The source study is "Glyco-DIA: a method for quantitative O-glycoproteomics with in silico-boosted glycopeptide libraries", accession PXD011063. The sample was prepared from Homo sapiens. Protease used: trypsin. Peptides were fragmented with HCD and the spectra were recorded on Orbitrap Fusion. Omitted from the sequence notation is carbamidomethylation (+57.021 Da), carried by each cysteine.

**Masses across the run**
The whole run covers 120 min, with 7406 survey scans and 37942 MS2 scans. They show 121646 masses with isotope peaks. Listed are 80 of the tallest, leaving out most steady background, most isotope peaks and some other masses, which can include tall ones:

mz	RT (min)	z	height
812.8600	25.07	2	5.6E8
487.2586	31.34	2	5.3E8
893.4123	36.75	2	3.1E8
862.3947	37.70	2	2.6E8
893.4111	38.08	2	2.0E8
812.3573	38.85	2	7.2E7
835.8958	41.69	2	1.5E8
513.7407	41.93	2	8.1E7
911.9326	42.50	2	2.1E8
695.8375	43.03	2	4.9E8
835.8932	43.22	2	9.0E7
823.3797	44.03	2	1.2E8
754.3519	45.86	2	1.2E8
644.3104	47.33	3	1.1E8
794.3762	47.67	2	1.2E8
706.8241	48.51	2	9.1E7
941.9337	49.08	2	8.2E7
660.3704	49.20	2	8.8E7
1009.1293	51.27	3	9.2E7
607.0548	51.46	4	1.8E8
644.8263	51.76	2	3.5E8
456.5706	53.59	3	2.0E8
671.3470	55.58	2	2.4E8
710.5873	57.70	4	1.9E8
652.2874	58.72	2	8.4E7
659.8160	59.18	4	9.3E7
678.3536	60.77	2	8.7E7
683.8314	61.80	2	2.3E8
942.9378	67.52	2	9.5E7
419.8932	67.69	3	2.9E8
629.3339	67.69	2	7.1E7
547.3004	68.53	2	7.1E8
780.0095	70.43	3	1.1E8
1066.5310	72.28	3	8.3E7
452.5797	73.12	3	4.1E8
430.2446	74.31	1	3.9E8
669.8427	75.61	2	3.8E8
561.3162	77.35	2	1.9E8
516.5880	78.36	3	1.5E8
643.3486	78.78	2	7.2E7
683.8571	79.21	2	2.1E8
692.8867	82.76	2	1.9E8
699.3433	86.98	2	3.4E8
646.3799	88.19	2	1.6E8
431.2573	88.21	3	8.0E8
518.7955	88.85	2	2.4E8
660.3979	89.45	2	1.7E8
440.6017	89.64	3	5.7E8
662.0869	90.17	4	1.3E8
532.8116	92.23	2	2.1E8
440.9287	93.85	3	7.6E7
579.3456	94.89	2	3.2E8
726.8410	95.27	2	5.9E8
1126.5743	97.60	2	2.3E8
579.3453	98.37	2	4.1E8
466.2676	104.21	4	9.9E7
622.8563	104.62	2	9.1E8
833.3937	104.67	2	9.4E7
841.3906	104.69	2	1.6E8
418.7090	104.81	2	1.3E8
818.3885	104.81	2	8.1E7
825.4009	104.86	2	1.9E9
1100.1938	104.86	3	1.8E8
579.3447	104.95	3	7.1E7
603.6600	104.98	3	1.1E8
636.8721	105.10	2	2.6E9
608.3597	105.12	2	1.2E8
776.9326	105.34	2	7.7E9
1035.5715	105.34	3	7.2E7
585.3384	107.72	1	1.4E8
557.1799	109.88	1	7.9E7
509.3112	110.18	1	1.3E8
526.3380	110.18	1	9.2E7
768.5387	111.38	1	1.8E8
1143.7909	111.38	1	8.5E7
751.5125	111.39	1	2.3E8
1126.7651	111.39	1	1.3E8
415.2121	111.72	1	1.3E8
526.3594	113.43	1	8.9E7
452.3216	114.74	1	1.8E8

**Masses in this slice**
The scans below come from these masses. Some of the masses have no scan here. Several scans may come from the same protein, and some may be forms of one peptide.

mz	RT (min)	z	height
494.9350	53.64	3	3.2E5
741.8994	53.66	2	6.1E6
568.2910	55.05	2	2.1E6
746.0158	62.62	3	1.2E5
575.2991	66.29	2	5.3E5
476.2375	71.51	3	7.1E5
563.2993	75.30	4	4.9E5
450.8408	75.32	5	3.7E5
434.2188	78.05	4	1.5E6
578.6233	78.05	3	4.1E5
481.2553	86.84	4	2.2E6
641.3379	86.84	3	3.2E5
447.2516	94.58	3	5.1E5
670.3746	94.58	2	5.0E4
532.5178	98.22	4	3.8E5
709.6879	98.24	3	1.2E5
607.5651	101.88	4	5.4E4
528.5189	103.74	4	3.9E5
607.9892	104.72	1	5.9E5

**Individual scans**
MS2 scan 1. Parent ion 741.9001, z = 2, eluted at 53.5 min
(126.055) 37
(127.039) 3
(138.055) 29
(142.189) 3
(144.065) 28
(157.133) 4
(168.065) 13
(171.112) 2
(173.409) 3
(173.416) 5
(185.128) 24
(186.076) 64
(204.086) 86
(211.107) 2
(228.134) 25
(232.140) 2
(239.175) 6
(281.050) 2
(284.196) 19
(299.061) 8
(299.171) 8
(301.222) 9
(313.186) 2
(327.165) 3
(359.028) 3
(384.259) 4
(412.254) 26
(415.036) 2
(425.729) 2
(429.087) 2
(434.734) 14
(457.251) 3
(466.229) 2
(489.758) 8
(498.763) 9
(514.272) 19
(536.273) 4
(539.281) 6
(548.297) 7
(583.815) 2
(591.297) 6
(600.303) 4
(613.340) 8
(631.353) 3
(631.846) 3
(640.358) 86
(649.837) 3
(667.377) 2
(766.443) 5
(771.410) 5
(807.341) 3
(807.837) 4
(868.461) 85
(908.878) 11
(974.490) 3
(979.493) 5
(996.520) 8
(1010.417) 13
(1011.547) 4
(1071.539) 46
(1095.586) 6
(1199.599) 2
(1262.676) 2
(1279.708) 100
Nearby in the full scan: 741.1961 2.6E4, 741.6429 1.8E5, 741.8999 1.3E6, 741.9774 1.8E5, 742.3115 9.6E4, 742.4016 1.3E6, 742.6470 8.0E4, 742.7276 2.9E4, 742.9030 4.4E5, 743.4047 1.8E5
Match: IAVQPGT[Glycan:O-HexNAc1]VGPQGR 0.90
Matched peaks: 138.06 [ox HexNAc fragment], 144.07 [ox HexNAc fragment], 157.13 [a2], 168.07 [ox HexNAc-2H2O], 171.11 [internal AV], 185.13 [b2], 186.08 [ox HexNAc-H2O], 204.09 [ox HexNAc], 228.13 [internal VQ], 232.14 [y2], 284.20 [b3], 299.17 [internal AVQ], 384.26 [a4], 412.25 [b4], 425.73 [y9-18(2+)], 434.73 [y9(2+)], 457.25 [y4], 489.76 [y10-18(2+)], 498.76 [y10(2+)], 514.27 [y5], 548.30 [y11(2+)], 583.82 [y12(2+)], 613.34 [y6], 640.36 [Y0(2+)], 667.38 [b7], 766.44 [b8], 771.41 [y8], 868.46 [y9], 979.49 [y10-17], 996.52 [y10], 1095.59 [y11], 1279.71 [Y0]

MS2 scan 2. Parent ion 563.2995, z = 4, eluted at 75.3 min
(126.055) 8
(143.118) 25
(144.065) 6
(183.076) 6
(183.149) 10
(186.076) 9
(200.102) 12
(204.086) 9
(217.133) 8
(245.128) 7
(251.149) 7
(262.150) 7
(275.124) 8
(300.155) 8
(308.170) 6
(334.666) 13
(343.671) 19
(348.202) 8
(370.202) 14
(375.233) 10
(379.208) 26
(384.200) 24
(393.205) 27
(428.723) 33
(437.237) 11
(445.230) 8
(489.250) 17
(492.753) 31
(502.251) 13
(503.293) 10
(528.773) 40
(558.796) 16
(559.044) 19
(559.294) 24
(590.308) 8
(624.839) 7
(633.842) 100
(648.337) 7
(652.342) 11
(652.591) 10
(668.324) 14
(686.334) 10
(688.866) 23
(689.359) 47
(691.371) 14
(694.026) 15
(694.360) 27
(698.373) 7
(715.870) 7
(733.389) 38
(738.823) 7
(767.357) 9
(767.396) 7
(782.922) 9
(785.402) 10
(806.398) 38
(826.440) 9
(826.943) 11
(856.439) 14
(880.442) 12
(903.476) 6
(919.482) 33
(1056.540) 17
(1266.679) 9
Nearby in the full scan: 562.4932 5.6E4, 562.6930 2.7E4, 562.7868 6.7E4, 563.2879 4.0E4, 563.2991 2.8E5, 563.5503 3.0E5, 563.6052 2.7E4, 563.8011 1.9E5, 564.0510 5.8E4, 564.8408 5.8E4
Match: GIHHGPSVAQPIHLDSTQLSR 0.99
Matched peaks: 143.12 [a2], 200.10 [internal AQ], 251.15 [internal IH], 262.15 [y2], 275.12 [internal HH], 300.16 [b6(2+)], 308.17 [b3], 334.67 [b7-18(2+)], 343.67 [b7(2+)], 348.20 [internal PIH], 375.23 [y3], 384.20 [b8-18(2+)], 393.21 [b8(2+)], 428.72 [b9(2+)], 445.23 [b4], 492.75 [b10(2+)], 502.25 [b5], 503.29 [y4], 528.77 [y9(2+)], 558.80 [parent-18(4+)], 559.04 [parent-17(4+)], 559.29 [parent-17(4+)+i], 624.84 [y11-18(2+)], 633.84 [y11(2+)], 648.34 [y18(3+)], 668.32 [b7-18], 686.33 [b7], 688.87 [y12-18(2+)], 689.36 [y12-17(2+)], 691.37 [y6], 694.03 [y19(3+)], 694.36 [y19(3+)+i], 733.39 [y13(2+)], 767.40 [b8-18], 782.92 [y14(2+)], 785.40 [b8], 806.40 [y7], 826.44 [y15(2+)], 826.94 [y15(2+)+i], 856.44 [b9], 903.48 [y17(2+)], 919.48 [y8], 1056.54 [y9], 1266.68 [y11]

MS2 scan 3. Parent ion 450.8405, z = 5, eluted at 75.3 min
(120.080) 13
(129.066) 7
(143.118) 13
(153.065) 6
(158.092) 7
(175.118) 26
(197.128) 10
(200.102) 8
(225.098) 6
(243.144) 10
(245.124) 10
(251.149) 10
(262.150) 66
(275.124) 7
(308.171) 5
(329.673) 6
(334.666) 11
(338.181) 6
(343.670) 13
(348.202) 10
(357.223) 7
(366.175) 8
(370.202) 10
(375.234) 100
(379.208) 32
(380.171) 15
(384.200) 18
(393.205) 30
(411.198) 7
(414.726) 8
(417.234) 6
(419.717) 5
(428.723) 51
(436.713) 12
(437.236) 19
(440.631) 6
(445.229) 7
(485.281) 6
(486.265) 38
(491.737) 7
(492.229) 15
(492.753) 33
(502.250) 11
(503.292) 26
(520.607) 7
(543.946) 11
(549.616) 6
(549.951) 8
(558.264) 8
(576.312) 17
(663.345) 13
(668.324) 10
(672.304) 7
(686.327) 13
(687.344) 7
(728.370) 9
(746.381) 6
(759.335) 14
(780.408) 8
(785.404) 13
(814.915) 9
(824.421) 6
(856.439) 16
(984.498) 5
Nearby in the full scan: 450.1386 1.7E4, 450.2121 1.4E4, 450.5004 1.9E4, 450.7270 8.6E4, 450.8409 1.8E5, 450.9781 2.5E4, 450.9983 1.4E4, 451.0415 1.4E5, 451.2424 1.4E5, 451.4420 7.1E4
The same neutral mass as scan 2, in a different charge state and at about the same time. Shared peaks include that scan's b8, b8(2+), b9, b9(2+), b10(2+), y2, y3 and y4.
Match: GIHHGPSVAQPIHLDSTQLSR 0.99
Matched peaks: 143.12 [a2], 158.09 [y1-17], 175.12 [y1], 200.10 [internal AQ], 243.14 [y4-18(2+)], 245.12 [y2-17], 251.15 [internal IH], 262.15 [y2], 275.12 [internal HH], 308.17 [b3], 334.67 [b7-18(2+)], 343.67 [b7(2+)], 348.20 [internal PIH], 357.22 [y3-18], 366.18 [internal HLD], 375.23 [y3], 384.20 [b8-18(2+)], 393.21 [b8(2+)], 417.23 [a4], 419.72 [b9-18(2+)], 428.72 [b9(2+)], 445.23 [b4], 485.28 [y4-18], 486.27 [y4-17], 492.75 [b10(2+)], 502.25 [b5], 503.29 [y4], 520.61 [b15(3+)], 549.62 [b16(3+)], 549.95 [b16(3+)+i], 576.31 [y10-18(2+)], 663.35 [internal PIHLDS], 668.32 [b7-18], 780.41 [b15(2+)], 785.40 [b8], 814.92 [b16-18(2+)], 856.44 [b9], 984.50 [b10]

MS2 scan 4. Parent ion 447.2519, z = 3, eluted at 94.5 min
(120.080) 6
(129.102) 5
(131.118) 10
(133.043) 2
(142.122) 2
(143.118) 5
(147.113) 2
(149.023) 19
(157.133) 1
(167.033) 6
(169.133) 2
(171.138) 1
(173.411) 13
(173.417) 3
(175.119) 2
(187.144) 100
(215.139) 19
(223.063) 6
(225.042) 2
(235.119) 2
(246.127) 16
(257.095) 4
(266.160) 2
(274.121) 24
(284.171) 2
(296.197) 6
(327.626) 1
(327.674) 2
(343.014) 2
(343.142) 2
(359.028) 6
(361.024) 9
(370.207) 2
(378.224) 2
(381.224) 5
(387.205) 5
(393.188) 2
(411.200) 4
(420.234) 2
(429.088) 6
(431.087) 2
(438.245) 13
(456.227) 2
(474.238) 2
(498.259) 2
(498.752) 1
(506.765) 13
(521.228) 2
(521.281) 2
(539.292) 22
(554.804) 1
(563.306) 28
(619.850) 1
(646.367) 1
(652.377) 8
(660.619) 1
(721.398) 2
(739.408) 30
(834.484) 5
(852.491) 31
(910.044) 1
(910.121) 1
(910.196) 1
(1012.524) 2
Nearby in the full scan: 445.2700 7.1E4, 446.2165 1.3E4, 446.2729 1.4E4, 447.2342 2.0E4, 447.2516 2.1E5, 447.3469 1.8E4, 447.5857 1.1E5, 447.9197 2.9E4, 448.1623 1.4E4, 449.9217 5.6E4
Match: TLLCLSLTGPHK 0.99
Matched peaks: 129.10 [y1-18], 133.04 [imm(C(cam))], 147.11 [y1], 187.14 [a2], 215.14 [b2], 235.12 [internal PH], 246.13 [internal LC-28], 266.16 [y2-18], 274.12 [internal LC], 284.17 [y2], 370.21 [y7(2+)], 381.22 [y3], 387.21 [internal LLC], 393.19 [internal TGPH], 420.23 [y4-18], 438.25 [y4], 474.24 [internal LCLS], 506.77 [y9(2+)], 521.28 [y5-18], 539.29 [y5], 563.31 [y10(2+)], 619.85 [y11(2+)], 652.38 [y6], 721.40 [y7-18], 739.41 [y7], 834.48 [y8-18], 852.49 [y8], 1012.52 [y9]

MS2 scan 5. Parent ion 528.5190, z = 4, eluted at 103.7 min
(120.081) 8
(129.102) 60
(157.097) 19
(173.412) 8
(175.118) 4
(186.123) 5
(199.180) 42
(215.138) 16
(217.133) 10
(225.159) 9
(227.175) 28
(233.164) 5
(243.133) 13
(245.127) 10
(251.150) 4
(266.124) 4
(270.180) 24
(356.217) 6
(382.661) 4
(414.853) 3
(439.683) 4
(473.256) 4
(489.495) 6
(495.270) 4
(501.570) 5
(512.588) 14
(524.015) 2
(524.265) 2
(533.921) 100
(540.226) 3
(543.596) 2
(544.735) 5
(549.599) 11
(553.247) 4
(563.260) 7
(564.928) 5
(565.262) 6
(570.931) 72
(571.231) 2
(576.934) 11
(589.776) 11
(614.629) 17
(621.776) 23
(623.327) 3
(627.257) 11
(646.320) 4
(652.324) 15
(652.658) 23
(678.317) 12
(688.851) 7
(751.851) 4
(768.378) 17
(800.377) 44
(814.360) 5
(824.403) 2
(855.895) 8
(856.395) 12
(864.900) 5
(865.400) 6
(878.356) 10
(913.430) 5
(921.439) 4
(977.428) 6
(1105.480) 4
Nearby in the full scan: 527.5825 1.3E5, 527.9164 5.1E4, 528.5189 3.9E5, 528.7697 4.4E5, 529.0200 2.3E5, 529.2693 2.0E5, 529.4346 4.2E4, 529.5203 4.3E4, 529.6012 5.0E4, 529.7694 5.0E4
Match: GVLLEPFIHQVGGHSSM[Oxidation]MR 0.50; alternatively GVLLEPFIHQVGGHSSMM[Oxidation]R 0.50
Matched peaks, assuming the first: 120.08 [imm(F)], 129.10 [a2], 157.10 [b2], 175.12 [y1], 199.18 [internal LL-28], 215.14 [internal LE-28], 217.13 [internal PF-28], 227.18 [internal LL], 243.13 [internal LE], 245.13 [internal PF], 251.15 [internal IH], 266.12 [internal HQ], 270.18 [b3], 356.22 [internal LLE], 382.66 [y6(2+)], 414.85 [y11(3+)], 439.68 [y8(2+)], 489.50 [y17(4+)], 495.27 [internal PFIH], 501.57 [y13(3+)], 524.02 [parent-18(4+)], 524.27 [parent-17(4+)], 533.92 [y14(3+)], 540.23 [y4], 544.74 [y10-17(2+)], 553.25 [y10(2+)], 563.26 [y5-64], 576.93 [y15(3+)], 589.78 [y11-64(2+)], 614.63 [y16(3+)], 621.78 [y11(2+)], 623.33 [internal PFIHQ], 627.26 [y5], 646.32 [b18(3+)], 652.32 [y17(3+)], 652.66 [y17(3+)+i], 678.32 [y12(2+)], 751.85 [y13(2+)], 768.38 [y14-64(2+)], 800.38 [y14(2+)], 814.36 [y8-64], 855.90 [y15-18(2+)], 856.40 [y15-18(2+)+i], 864.90 [y15(2+)], 865.40 [y15(2+)+i], 878.36 [y8], 913.43 [y9-64], 921.44 [y16(2+)], 977.43 [y9], 1105.48 [y10]

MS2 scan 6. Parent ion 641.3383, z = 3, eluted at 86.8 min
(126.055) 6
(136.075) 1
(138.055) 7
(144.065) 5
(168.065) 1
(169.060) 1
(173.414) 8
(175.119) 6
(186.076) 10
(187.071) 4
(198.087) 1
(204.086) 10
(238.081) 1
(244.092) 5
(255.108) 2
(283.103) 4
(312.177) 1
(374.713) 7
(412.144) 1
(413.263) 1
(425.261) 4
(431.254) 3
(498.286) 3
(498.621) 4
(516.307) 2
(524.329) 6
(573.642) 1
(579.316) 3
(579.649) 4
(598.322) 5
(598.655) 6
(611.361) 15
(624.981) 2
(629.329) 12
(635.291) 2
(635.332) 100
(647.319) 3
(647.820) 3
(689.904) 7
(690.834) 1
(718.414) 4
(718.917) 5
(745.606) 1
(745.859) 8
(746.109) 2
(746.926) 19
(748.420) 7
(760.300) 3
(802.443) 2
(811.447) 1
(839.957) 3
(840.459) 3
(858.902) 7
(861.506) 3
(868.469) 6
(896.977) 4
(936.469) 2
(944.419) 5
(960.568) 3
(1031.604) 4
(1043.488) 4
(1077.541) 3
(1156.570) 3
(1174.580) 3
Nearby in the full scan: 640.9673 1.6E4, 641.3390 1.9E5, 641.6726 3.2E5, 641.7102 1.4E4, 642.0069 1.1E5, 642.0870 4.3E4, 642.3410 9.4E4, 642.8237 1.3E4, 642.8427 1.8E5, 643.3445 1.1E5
Match: EGGGEGGPHLAVLHSVLHR 0.99
Matched peaks: 169.06 [b2-18], 175.12 [y1], 187.07 [b2], 244.09 [b3], 283.10 [b4-18], 312.18 [y2], 374.71 [y6(2+)], 412.14 [b5-18], 425.26 [y3], 431.25 [y7(2+)], 516.31 [y9(2+)], 524.33 [y4], 579.32 [y17(3+)], 579.65 [y17(3+)+i], 598.32 [y18(3+)], 598.66 [y18(3+)+i], 611.36 [y5], 635.33 [parent-18(3+)], 647.32 [b14-18(2+)], 647.82 [b14-18(2+)+i], 689.90 [y12(2+)], 690.83 [b15-18(2+)], 718.41 [y13(2+)], 718.92 [y13(2+)+i], 746.93 [y14(2+)], 748.42 [y6], 760.30 [b9-18], 802.44 [y15-18(2+)], 811.45 [y15(2+)], 839.96 [y16(2+)], 840.46 [y16(2+)+i], 861.51 [y7], 868.47 [y17(2+)], 896.98 [y18(2+)], 944.42 [b11-18], 960.57 [y8], 1031.60 [y9], 1043.49 [b12-18], 1156.57 [b13-18], 1174.58 [b13]

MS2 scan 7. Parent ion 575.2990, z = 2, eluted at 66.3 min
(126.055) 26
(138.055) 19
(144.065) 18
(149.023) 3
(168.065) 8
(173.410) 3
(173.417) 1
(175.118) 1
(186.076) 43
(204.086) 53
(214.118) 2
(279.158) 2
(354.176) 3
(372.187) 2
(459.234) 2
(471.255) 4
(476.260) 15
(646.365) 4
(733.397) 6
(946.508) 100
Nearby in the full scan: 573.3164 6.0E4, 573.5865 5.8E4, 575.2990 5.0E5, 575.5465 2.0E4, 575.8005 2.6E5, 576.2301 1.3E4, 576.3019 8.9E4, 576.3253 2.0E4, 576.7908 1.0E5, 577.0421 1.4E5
Match: GGVS[Glycan:O-HexNAc1]AVPGFR 0.90
Matched peaks: 138.06 [ox HexNAc fragment], 144.07 [ox HexNAc fragment], 168.07 [ox HexNAc-2H2O], 175.12 [y1], 186.08 [ox HexNAc-H2O], 204.09 [ox HexNAc], 214.12 [b3], 354.18 [b5-18], 372.19 [b5], 459.23 [y4-17], 471.26 [b6], 476.26 [y4], 646.37 [y6], 733.40 [y7], 946.51 [Y0]

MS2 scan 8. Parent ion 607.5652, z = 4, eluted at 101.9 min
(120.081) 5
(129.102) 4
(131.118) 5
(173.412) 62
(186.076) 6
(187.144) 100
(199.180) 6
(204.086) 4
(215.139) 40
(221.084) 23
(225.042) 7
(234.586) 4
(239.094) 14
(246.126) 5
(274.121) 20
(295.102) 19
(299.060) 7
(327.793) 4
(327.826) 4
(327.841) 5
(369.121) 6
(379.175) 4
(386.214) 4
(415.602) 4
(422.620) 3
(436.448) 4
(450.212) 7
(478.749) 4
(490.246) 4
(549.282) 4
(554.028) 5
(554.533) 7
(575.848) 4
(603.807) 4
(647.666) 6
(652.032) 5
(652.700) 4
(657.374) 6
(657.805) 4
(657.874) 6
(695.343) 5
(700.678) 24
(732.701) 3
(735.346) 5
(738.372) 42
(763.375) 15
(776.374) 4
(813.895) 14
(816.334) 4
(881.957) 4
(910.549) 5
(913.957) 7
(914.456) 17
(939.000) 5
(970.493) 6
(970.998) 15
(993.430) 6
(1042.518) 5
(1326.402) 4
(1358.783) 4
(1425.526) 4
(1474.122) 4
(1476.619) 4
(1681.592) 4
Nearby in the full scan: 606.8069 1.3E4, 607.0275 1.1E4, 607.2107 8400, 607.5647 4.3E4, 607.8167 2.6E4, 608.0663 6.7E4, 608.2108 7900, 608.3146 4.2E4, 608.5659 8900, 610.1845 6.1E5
Match: TLLCLSLTGPHKLEEGEVAM[Oxidation]GR 0.99
Matched peaks: 187.14 [a2], 215.14 [b2], 246.13 [internal LC-28], 274.12 [internal LC], 379.18 [y3], 386.21 [y4-64], 450.21 [y4], 490.25 [y13(3+)], 549.28 [y5], 554.03 [y20(4+)], 700.68 [y19(3+)], 732.70 [b20(3+)], 735.35 [y7], 738.37 [y20(3+)], 763.38 [y14(2+)], 813.90 [y15(2+)], 881.96 [y17-64(2+)], 913.96 [y17(2+)], 970.49 [y18(2+)], 993.43 [y9], 1042.52 [y10-64]

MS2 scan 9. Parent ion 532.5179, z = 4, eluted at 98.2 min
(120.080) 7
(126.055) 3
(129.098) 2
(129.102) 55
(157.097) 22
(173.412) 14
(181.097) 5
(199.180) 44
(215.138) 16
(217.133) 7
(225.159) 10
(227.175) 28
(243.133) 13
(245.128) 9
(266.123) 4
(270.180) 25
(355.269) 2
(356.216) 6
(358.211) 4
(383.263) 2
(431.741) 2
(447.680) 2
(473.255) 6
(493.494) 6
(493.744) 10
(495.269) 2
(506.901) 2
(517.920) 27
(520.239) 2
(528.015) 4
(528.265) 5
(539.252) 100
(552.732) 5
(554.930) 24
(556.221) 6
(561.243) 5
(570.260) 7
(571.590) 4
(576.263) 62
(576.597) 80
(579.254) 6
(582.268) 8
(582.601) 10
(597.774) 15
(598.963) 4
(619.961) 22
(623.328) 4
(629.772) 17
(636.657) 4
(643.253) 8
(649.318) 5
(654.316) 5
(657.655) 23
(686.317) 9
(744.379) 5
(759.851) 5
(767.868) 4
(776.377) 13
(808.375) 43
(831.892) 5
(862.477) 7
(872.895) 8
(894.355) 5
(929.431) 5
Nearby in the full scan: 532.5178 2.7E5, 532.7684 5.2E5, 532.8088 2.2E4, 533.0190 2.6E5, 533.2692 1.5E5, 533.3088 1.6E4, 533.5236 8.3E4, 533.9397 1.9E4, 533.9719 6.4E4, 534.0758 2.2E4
Match: GVLLEPFIHQVGGHSSM[Oxidation]M[Oxidation]R 0.99
Matched peaks: 120.08 [imm(F)], 129.10 [a2], 157.10 [b2], 199.18 [internal LL-28], 215.14 [internal LE-28], 217.13 [internal PF-28], 227.18 [internal LL], 243.13 [internal LE], 245.13 [internal PF], 266.12 [internal HQ], 270.18 [b3], 355.27 [a4], 356.22 [internal LLE], 358.21 [internal PFI], 383.26 [b4], 447.68 [y8(2+)], 493.49 [y17(4+)], 493.74 [y17(4+)+i], 495.27 [internal PFIH], 506.90 [y13(3+)], 528.02 [parent-18(4+)], 528.27 [parent-17(4+)], 539.25 [y14(3+)], 552.73 [y10-17(2+)], 556.22 [y4], 561.24 [y10(2+)], 579.25 [y5-64], 582.27 [y15(3+)], 582.60 [y15(3+)+i], 597.77 [y11-64(2+)], 619.96 [y16(3+)], 623.33 [internal PFIHQ], 629.77 [y11(2+)], 643.25 [y5], 654.32 [y12-64(2+)], 657.66 [y17(3+)], 686.32 [y12(2+)], 759.85 [y13(2+)], 776.38 [y14-64(2+)], 808.38 [y14(2+)], 872.90 [y15(2+)], 894.36 [y8], 929.43 [y16(2+)]

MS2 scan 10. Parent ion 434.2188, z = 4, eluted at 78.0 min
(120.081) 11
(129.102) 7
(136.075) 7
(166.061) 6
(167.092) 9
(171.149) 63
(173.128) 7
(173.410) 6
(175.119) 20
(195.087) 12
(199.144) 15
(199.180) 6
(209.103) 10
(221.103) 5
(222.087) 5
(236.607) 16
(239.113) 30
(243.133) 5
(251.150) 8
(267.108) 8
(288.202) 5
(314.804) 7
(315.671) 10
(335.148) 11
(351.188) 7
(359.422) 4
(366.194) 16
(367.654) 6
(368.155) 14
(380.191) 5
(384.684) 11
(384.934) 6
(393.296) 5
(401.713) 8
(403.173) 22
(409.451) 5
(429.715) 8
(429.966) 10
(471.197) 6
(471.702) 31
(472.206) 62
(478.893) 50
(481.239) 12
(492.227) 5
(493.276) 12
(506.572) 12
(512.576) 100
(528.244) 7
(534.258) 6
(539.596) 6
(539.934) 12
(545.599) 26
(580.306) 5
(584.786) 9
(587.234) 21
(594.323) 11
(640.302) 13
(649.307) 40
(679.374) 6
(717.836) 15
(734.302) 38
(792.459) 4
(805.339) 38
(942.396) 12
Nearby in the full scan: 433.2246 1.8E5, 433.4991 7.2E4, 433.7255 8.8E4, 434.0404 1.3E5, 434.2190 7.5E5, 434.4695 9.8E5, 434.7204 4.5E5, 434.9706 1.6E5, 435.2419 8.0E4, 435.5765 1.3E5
Match: VVTHELIHAFDHCR 0.99
Matched peaks: 120.08 [imm(F)], 171.15 [a2], 175.12 [y1], 199.14 [b2], 209.10 [internal HA], 221.10 [internal TH-18], 236.61 [y3(2+)], 239.11 [internal TH], 243.13 [internal EL], 251.15 [internal IH], 267.11 [internal HE], 314.80 [y7(3+)], 335.15 [y2], 359.42 [y11(4+)], 367.65 [y5(2+)], 368.16 [internal THE], 380.19 [internal HEL], 384.68 [y12(4+)], 384.93 [y12(4+)+i], 403.17 [y6(2+)], 409.45 [y13(4+)], 429.72 [parent-18(4+)], 429.97 [parent-18(4+)+i], 471.20 [internal HAFD], 471.70 [y7(2+)], 472.21 [y3], 478.89 [y11(3+)], 481.24 [internal THEL], 493.28 [internal HELI], 512.58 [y12(3+)], 528.24 [y8(2+)], 545.60 [y13(3+)], 584.79 [y9(2+)], 587.23 [y4], 640.30 [y10-18(2+)], 649.31 [y10(2+)], 679.37 [b6], 717.84 [y11(2+)], 734.30 [y5], 792.46 [b7], 805.34 [y6], 942.40 [y7]

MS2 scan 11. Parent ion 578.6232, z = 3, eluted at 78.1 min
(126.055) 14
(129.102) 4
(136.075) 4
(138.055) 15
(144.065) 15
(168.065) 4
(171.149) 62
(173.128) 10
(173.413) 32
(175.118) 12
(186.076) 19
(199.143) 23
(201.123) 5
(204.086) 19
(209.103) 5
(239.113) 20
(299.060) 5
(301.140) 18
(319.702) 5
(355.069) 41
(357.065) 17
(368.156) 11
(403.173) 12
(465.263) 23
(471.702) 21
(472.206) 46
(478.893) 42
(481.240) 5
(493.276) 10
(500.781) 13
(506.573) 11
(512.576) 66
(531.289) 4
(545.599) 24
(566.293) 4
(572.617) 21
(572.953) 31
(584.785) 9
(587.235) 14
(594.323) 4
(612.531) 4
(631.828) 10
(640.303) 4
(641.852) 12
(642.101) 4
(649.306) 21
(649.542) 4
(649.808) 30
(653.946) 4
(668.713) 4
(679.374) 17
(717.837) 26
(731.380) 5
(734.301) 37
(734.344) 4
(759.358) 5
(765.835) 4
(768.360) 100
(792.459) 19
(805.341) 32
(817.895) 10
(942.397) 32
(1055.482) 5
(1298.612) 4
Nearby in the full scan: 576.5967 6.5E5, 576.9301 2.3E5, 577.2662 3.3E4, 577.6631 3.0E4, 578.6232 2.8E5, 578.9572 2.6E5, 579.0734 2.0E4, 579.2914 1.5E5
Same neutral mass as scan 10, in a different charge state and at about the same time. Recurring here: that scan's y7, y7(2+), y9(2+), y10(2+), y11(2+), y11(3+), y12(3+) and y13(3+).
Match: VVTHELIHAFDHCR 0.99
Matched peaks: 171.15 [a2], 173.13 [internal VT-28], 175.12 [y1], 199.14 [b2], 201.12 [internal VT], 209.10 [internal HA], 239.11 [internal TH], 368.16 [internal THE], 403.17 [y6(2+)], 465.26 [b8(2+)], 471.70 [y7(2+)], 472.21 [y3], 478.89 [y11(3+)], 481.24 [internal THEL], 493.28 [internal HELI], 500.78 [b9(2+)], 512.58 [y12(3+)], 545.60 [y13(3+)], 566.29 [b5], 572.62 [parent-18(3+)], 572.95 [parent-18(3+)+i], 584.79 [y9(2+)], 587.24 [y4], 631.83 [b11(2+)], 640.30 [y10-18(2+)], 649.31 [y10(2+)], 649.81 [y10(2+)+i], 679.37 [b6], 717.84 [y11(2+)], 734.30 [y5], 759.36 [y12-18(2+)], 768.36 [y12(2+)], 792.46 [b7], 805.34 [y6], 817.90 [y13(2+)], 942.40 [y7], 1055.48 [y8]

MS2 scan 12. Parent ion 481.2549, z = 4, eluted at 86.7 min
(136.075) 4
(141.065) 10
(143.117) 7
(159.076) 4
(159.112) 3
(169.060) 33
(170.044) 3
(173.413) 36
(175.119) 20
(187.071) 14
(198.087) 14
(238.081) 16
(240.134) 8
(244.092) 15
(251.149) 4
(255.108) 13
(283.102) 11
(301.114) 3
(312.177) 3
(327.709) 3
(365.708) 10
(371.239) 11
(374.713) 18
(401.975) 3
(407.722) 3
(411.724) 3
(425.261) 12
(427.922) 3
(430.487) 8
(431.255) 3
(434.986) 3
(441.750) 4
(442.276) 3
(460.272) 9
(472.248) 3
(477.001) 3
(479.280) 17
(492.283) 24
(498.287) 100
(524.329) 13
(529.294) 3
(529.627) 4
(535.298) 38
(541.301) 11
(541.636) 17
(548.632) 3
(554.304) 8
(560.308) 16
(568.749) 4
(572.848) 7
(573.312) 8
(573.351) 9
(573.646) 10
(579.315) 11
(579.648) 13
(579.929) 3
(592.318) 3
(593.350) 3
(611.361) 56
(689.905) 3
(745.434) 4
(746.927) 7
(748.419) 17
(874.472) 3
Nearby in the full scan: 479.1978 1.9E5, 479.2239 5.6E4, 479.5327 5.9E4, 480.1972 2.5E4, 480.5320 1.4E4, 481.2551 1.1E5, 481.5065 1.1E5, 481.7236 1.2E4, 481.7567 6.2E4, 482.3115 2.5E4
Same neutral mass as scan 6, in a different charge state and at about the same time. The peaks in common include that scan's y4, y5, y6, y6(2+), y7(2+), y12(2+), y14(2+) and y17(3+).
Match: EGGGEGGPHLAVLHSVLHR 0.99
Matched peaks: 159.08 [a2], 169.06 [b2-18], 175.12 [y1], 187.07 [b2], 244.09 [b3], 251.15 [internal HL], 283.10 [b4-18], 301.11 [b4], 312.18 [y2], 365.71 [y6-18(2+)], 374.71 [y6(2+)], 425.26 [y3], 427.92 [y11(3+)], 431.26 [y7(2+)], 460.27 [y12(3+)], 477.00 [parent-17(4+)], 479.28 [y13(3+)], 498.29 [y14(3+)], 524.33 [y4], 541.30 [y15(3+)], 541.64 [y15(3+)+i], 560.31 [y16(3+)], 572.85 [y10(2+)], 573.35 [y10(2+)+i], 579.32 [y17(3+)], 579.65 [y17(3+)+i], 593.35 [y5-18], 611.36 [y5], 689.91 [y12(2+)], 746.93 [y14(2+)], 748.42 [y6]

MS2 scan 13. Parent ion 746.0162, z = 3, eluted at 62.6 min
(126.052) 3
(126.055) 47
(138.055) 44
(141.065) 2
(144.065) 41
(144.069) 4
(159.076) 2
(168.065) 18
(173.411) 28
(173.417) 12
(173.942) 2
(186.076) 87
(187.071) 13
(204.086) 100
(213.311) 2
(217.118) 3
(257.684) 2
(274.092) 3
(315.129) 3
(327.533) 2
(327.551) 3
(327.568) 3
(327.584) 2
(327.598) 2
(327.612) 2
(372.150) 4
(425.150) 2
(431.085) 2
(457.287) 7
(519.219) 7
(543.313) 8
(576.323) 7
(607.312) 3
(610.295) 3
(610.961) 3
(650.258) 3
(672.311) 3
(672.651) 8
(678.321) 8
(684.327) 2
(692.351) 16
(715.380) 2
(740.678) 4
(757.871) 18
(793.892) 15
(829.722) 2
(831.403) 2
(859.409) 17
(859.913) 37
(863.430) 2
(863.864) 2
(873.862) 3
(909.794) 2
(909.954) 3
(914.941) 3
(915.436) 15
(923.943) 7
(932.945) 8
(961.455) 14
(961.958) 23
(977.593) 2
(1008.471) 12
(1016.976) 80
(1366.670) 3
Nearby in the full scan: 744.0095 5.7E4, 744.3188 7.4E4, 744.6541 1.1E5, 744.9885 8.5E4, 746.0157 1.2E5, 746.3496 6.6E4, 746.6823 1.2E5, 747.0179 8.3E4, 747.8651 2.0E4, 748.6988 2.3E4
Match: unidentified

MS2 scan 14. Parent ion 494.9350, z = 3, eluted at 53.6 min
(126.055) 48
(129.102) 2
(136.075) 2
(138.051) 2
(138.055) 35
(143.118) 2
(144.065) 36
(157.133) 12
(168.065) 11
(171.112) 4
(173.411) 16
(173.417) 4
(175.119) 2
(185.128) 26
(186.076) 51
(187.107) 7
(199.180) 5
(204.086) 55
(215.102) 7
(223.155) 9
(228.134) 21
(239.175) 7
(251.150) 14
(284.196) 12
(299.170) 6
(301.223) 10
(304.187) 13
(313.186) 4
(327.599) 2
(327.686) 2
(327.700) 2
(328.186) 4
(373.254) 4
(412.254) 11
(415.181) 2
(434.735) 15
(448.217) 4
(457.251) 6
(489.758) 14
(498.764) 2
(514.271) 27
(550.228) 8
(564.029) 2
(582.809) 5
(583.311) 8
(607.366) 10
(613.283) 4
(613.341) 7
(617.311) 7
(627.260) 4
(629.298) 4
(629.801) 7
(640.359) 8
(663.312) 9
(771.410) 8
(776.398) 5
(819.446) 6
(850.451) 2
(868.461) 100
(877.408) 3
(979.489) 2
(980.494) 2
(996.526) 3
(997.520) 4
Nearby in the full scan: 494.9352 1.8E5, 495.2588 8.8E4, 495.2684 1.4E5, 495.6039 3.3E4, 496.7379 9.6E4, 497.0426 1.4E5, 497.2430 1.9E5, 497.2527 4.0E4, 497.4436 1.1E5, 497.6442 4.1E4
Match: IAVQPGT[Glycan:O-HexNAc1]VGPQGR 0.90
Matched peaks: 138.06 [ox HexNAc fragment], 143.12 [internal AV-28], 144.07 [ox HexNAc fragment], 157.13 [a2], 168.07 [ox HexNAc-2H2O], 171.11 [internal AV], 175.12 [y1], 185.13 [b2], 186.08 [ox HexNAc-H2O], 204.09 [ox HexNAc], 228.13 [internal VQ], 284.20 [b3], 299.17 [internal AVQ], 412.25 [b4], 434.74 [y9(2+)], 457.25 [y4], 489.76 [y10-18(2+)], 498.76 [y10(2+)], 514.27 [y5], 613.34 [y6], 640.36 [Y0(2+)], 771.41 [y8], 850.45 [y9-18], 868.46 [y9], 979.49 [y10-17], 980.49 [y10-17+i], 996.53 [y10]

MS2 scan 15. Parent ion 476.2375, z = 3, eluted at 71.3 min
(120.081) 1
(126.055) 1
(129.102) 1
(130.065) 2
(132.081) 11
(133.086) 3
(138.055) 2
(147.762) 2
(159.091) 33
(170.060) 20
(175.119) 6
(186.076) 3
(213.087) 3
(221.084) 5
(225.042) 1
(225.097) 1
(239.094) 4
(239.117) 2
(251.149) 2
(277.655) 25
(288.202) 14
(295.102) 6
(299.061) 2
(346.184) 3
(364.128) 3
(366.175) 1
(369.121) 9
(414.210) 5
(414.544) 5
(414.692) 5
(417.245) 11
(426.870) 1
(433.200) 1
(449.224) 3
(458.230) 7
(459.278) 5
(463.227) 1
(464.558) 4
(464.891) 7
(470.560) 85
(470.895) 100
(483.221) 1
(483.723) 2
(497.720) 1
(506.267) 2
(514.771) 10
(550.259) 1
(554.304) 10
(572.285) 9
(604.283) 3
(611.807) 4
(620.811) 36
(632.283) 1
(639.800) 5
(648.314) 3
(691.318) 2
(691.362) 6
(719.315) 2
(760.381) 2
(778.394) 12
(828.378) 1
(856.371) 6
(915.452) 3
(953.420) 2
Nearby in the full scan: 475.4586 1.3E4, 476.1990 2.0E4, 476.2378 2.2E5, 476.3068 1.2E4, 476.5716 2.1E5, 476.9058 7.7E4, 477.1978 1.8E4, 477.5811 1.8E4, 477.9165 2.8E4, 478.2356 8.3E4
Match: WPDLHSHHELR 0.99
Matched peaks: 159.09 [imm(W)], 175.12 [y1], 213.09 [internal PD], 225.10 [internal HS], 251.15 [internal LH], 277.66 [y4(2+)], 288.20 [y2], 346.18 [y5(2+)], 366.18 [internal DLH], 414.21 [y10(3+)], 414.54 [y10(3+)+i], 417.25 [y3], 449.22 [y7-18(2+)], 458.23 [y7(2+)], 463.23 [internal PDLH], 470.56 [parent-17(3+)], 470.90 [parent-17(3+)+i], 514.77 [y8(2+)], 550.26 [internal PDLHS], 554.30 [y4], 572.29 [y9(2+)], 611.81 [y10-18(2+)], 620.81 [y10(2+)], 691.36 [y5], 760.38 [y6-18], 778.39 [y6], 915.45 [y7]

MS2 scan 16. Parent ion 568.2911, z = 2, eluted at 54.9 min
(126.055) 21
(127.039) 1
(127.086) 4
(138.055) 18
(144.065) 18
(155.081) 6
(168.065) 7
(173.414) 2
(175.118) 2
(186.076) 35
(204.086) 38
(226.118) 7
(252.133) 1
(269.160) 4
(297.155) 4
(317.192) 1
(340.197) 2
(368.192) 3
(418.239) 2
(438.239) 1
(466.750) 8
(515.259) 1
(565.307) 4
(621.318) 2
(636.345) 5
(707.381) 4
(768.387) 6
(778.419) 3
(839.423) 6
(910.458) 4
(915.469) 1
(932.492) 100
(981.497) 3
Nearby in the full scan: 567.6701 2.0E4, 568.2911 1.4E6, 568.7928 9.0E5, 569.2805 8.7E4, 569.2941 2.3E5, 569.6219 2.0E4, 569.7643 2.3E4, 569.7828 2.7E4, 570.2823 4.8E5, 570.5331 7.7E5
Match: GPAAAFT[Glycan:O-HexNAc1]AAR 0.90
Matched peaks: 127.09 [a2], 138.06 [ox HexNAc fragment], 144.07 [ox HexNAc fragment], 155.08 [b2], 168.07 [ox HexNAc-2H2O], 175.12 [y1], 186.08 [ox HexNAc-H2O], 204.09 [ox HexNAc], 226.12 [b3], 269.16 [a4], 297.16 [b4], 317.19 [y3], 340.20 [a5], 368.19 [b5], 418.24 [y4], 438.24 [y9(2+)], 466.75 [Y0(2+)], 515.26 [b6], 565.31 [y5], 636.35 [y6], 707.38 [y7], 778.42 [y8], 932.49 [Y0]

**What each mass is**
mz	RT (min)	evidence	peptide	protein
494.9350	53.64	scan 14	IAVQPGT[Glycan:O-HexNAc1]VGPQGR	COL4A2
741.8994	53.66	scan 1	IAVQPGT[Glycan:O-HexNAc1]VGPQGR	COL4A2
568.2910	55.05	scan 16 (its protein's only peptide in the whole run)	GPAAAFT[Glycan:O-HexNAc1]AAR	PIGX (rests on one peptide)
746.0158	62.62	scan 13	not assigned	-
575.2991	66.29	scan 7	GGVS[Glycan:O-HexNAc1]AVPGFR	COL4A2
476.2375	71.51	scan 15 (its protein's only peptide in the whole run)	WPDLHSHHELR	SMAD3 (rests on one peptide)
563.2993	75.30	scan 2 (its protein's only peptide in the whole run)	GIHHGPSVAQPIHLDSTQLSR	SPC24 (rests on one peptide)
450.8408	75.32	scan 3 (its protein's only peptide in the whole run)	GIHHGPSVAQPIHLDSTQLSR	SPC24 (rests on one peptide)
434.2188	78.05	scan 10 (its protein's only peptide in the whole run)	VVTHELIHAFDHCR	ATP23 (rests on one peptide)
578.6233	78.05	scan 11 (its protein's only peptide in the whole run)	VVTHELIHAFDHCR	ATP23 (rests on one peptide)
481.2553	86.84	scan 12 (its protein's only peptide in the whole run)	EGGGEGGPHLAVLHSVLHR	INTS5 (rests on one peptide)
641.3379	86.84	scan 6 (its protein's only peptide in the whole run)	EGGGEGGPHLAVLHSVLHR	INTS5 (rests on one peptide)
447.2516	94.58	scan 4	TLLCLSLTGPHK	PDCD11
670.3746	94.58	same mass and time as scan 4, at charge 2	TLLCLSLTGPHK	PDCD11
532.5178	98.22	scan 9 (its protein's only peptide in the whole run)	GVLLEPFIHQVGGHSSM[Oxidation]M[Oxidation]R	IP6K1 (rests on one peptide)
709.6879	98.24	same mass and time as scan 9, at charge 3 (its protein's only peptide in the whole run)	GVLLEPFIHQVGGHSSM[Oxidation]M[Oxidation]R	IP6K1 (rests on one peptide)
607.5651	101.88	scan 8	TLLCLSLTGPHKLEEGEVAM[Oxidation]GR	PDCD11
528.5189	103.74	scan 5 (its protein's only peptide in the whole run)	GVLLEPFIHQVGGHSSM[Oxidation]MR (site uncertain)	IP6K1 (rests on one peptide)
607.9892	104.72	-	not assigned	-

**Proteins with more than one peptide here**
- Scans 1, 7 and 14: 2 peptides of Collagen alpha-2(IV) chain (COL4A2, P08572). These scans cover residues 1397-1409 and 1443-1452 of its 1712 residues.
- Scans 4 and 8: 2 peptides of Protein RRP5 homolog (PDCD11, Q14690). These scans cover residues 1215-1236 of its 1871 residues.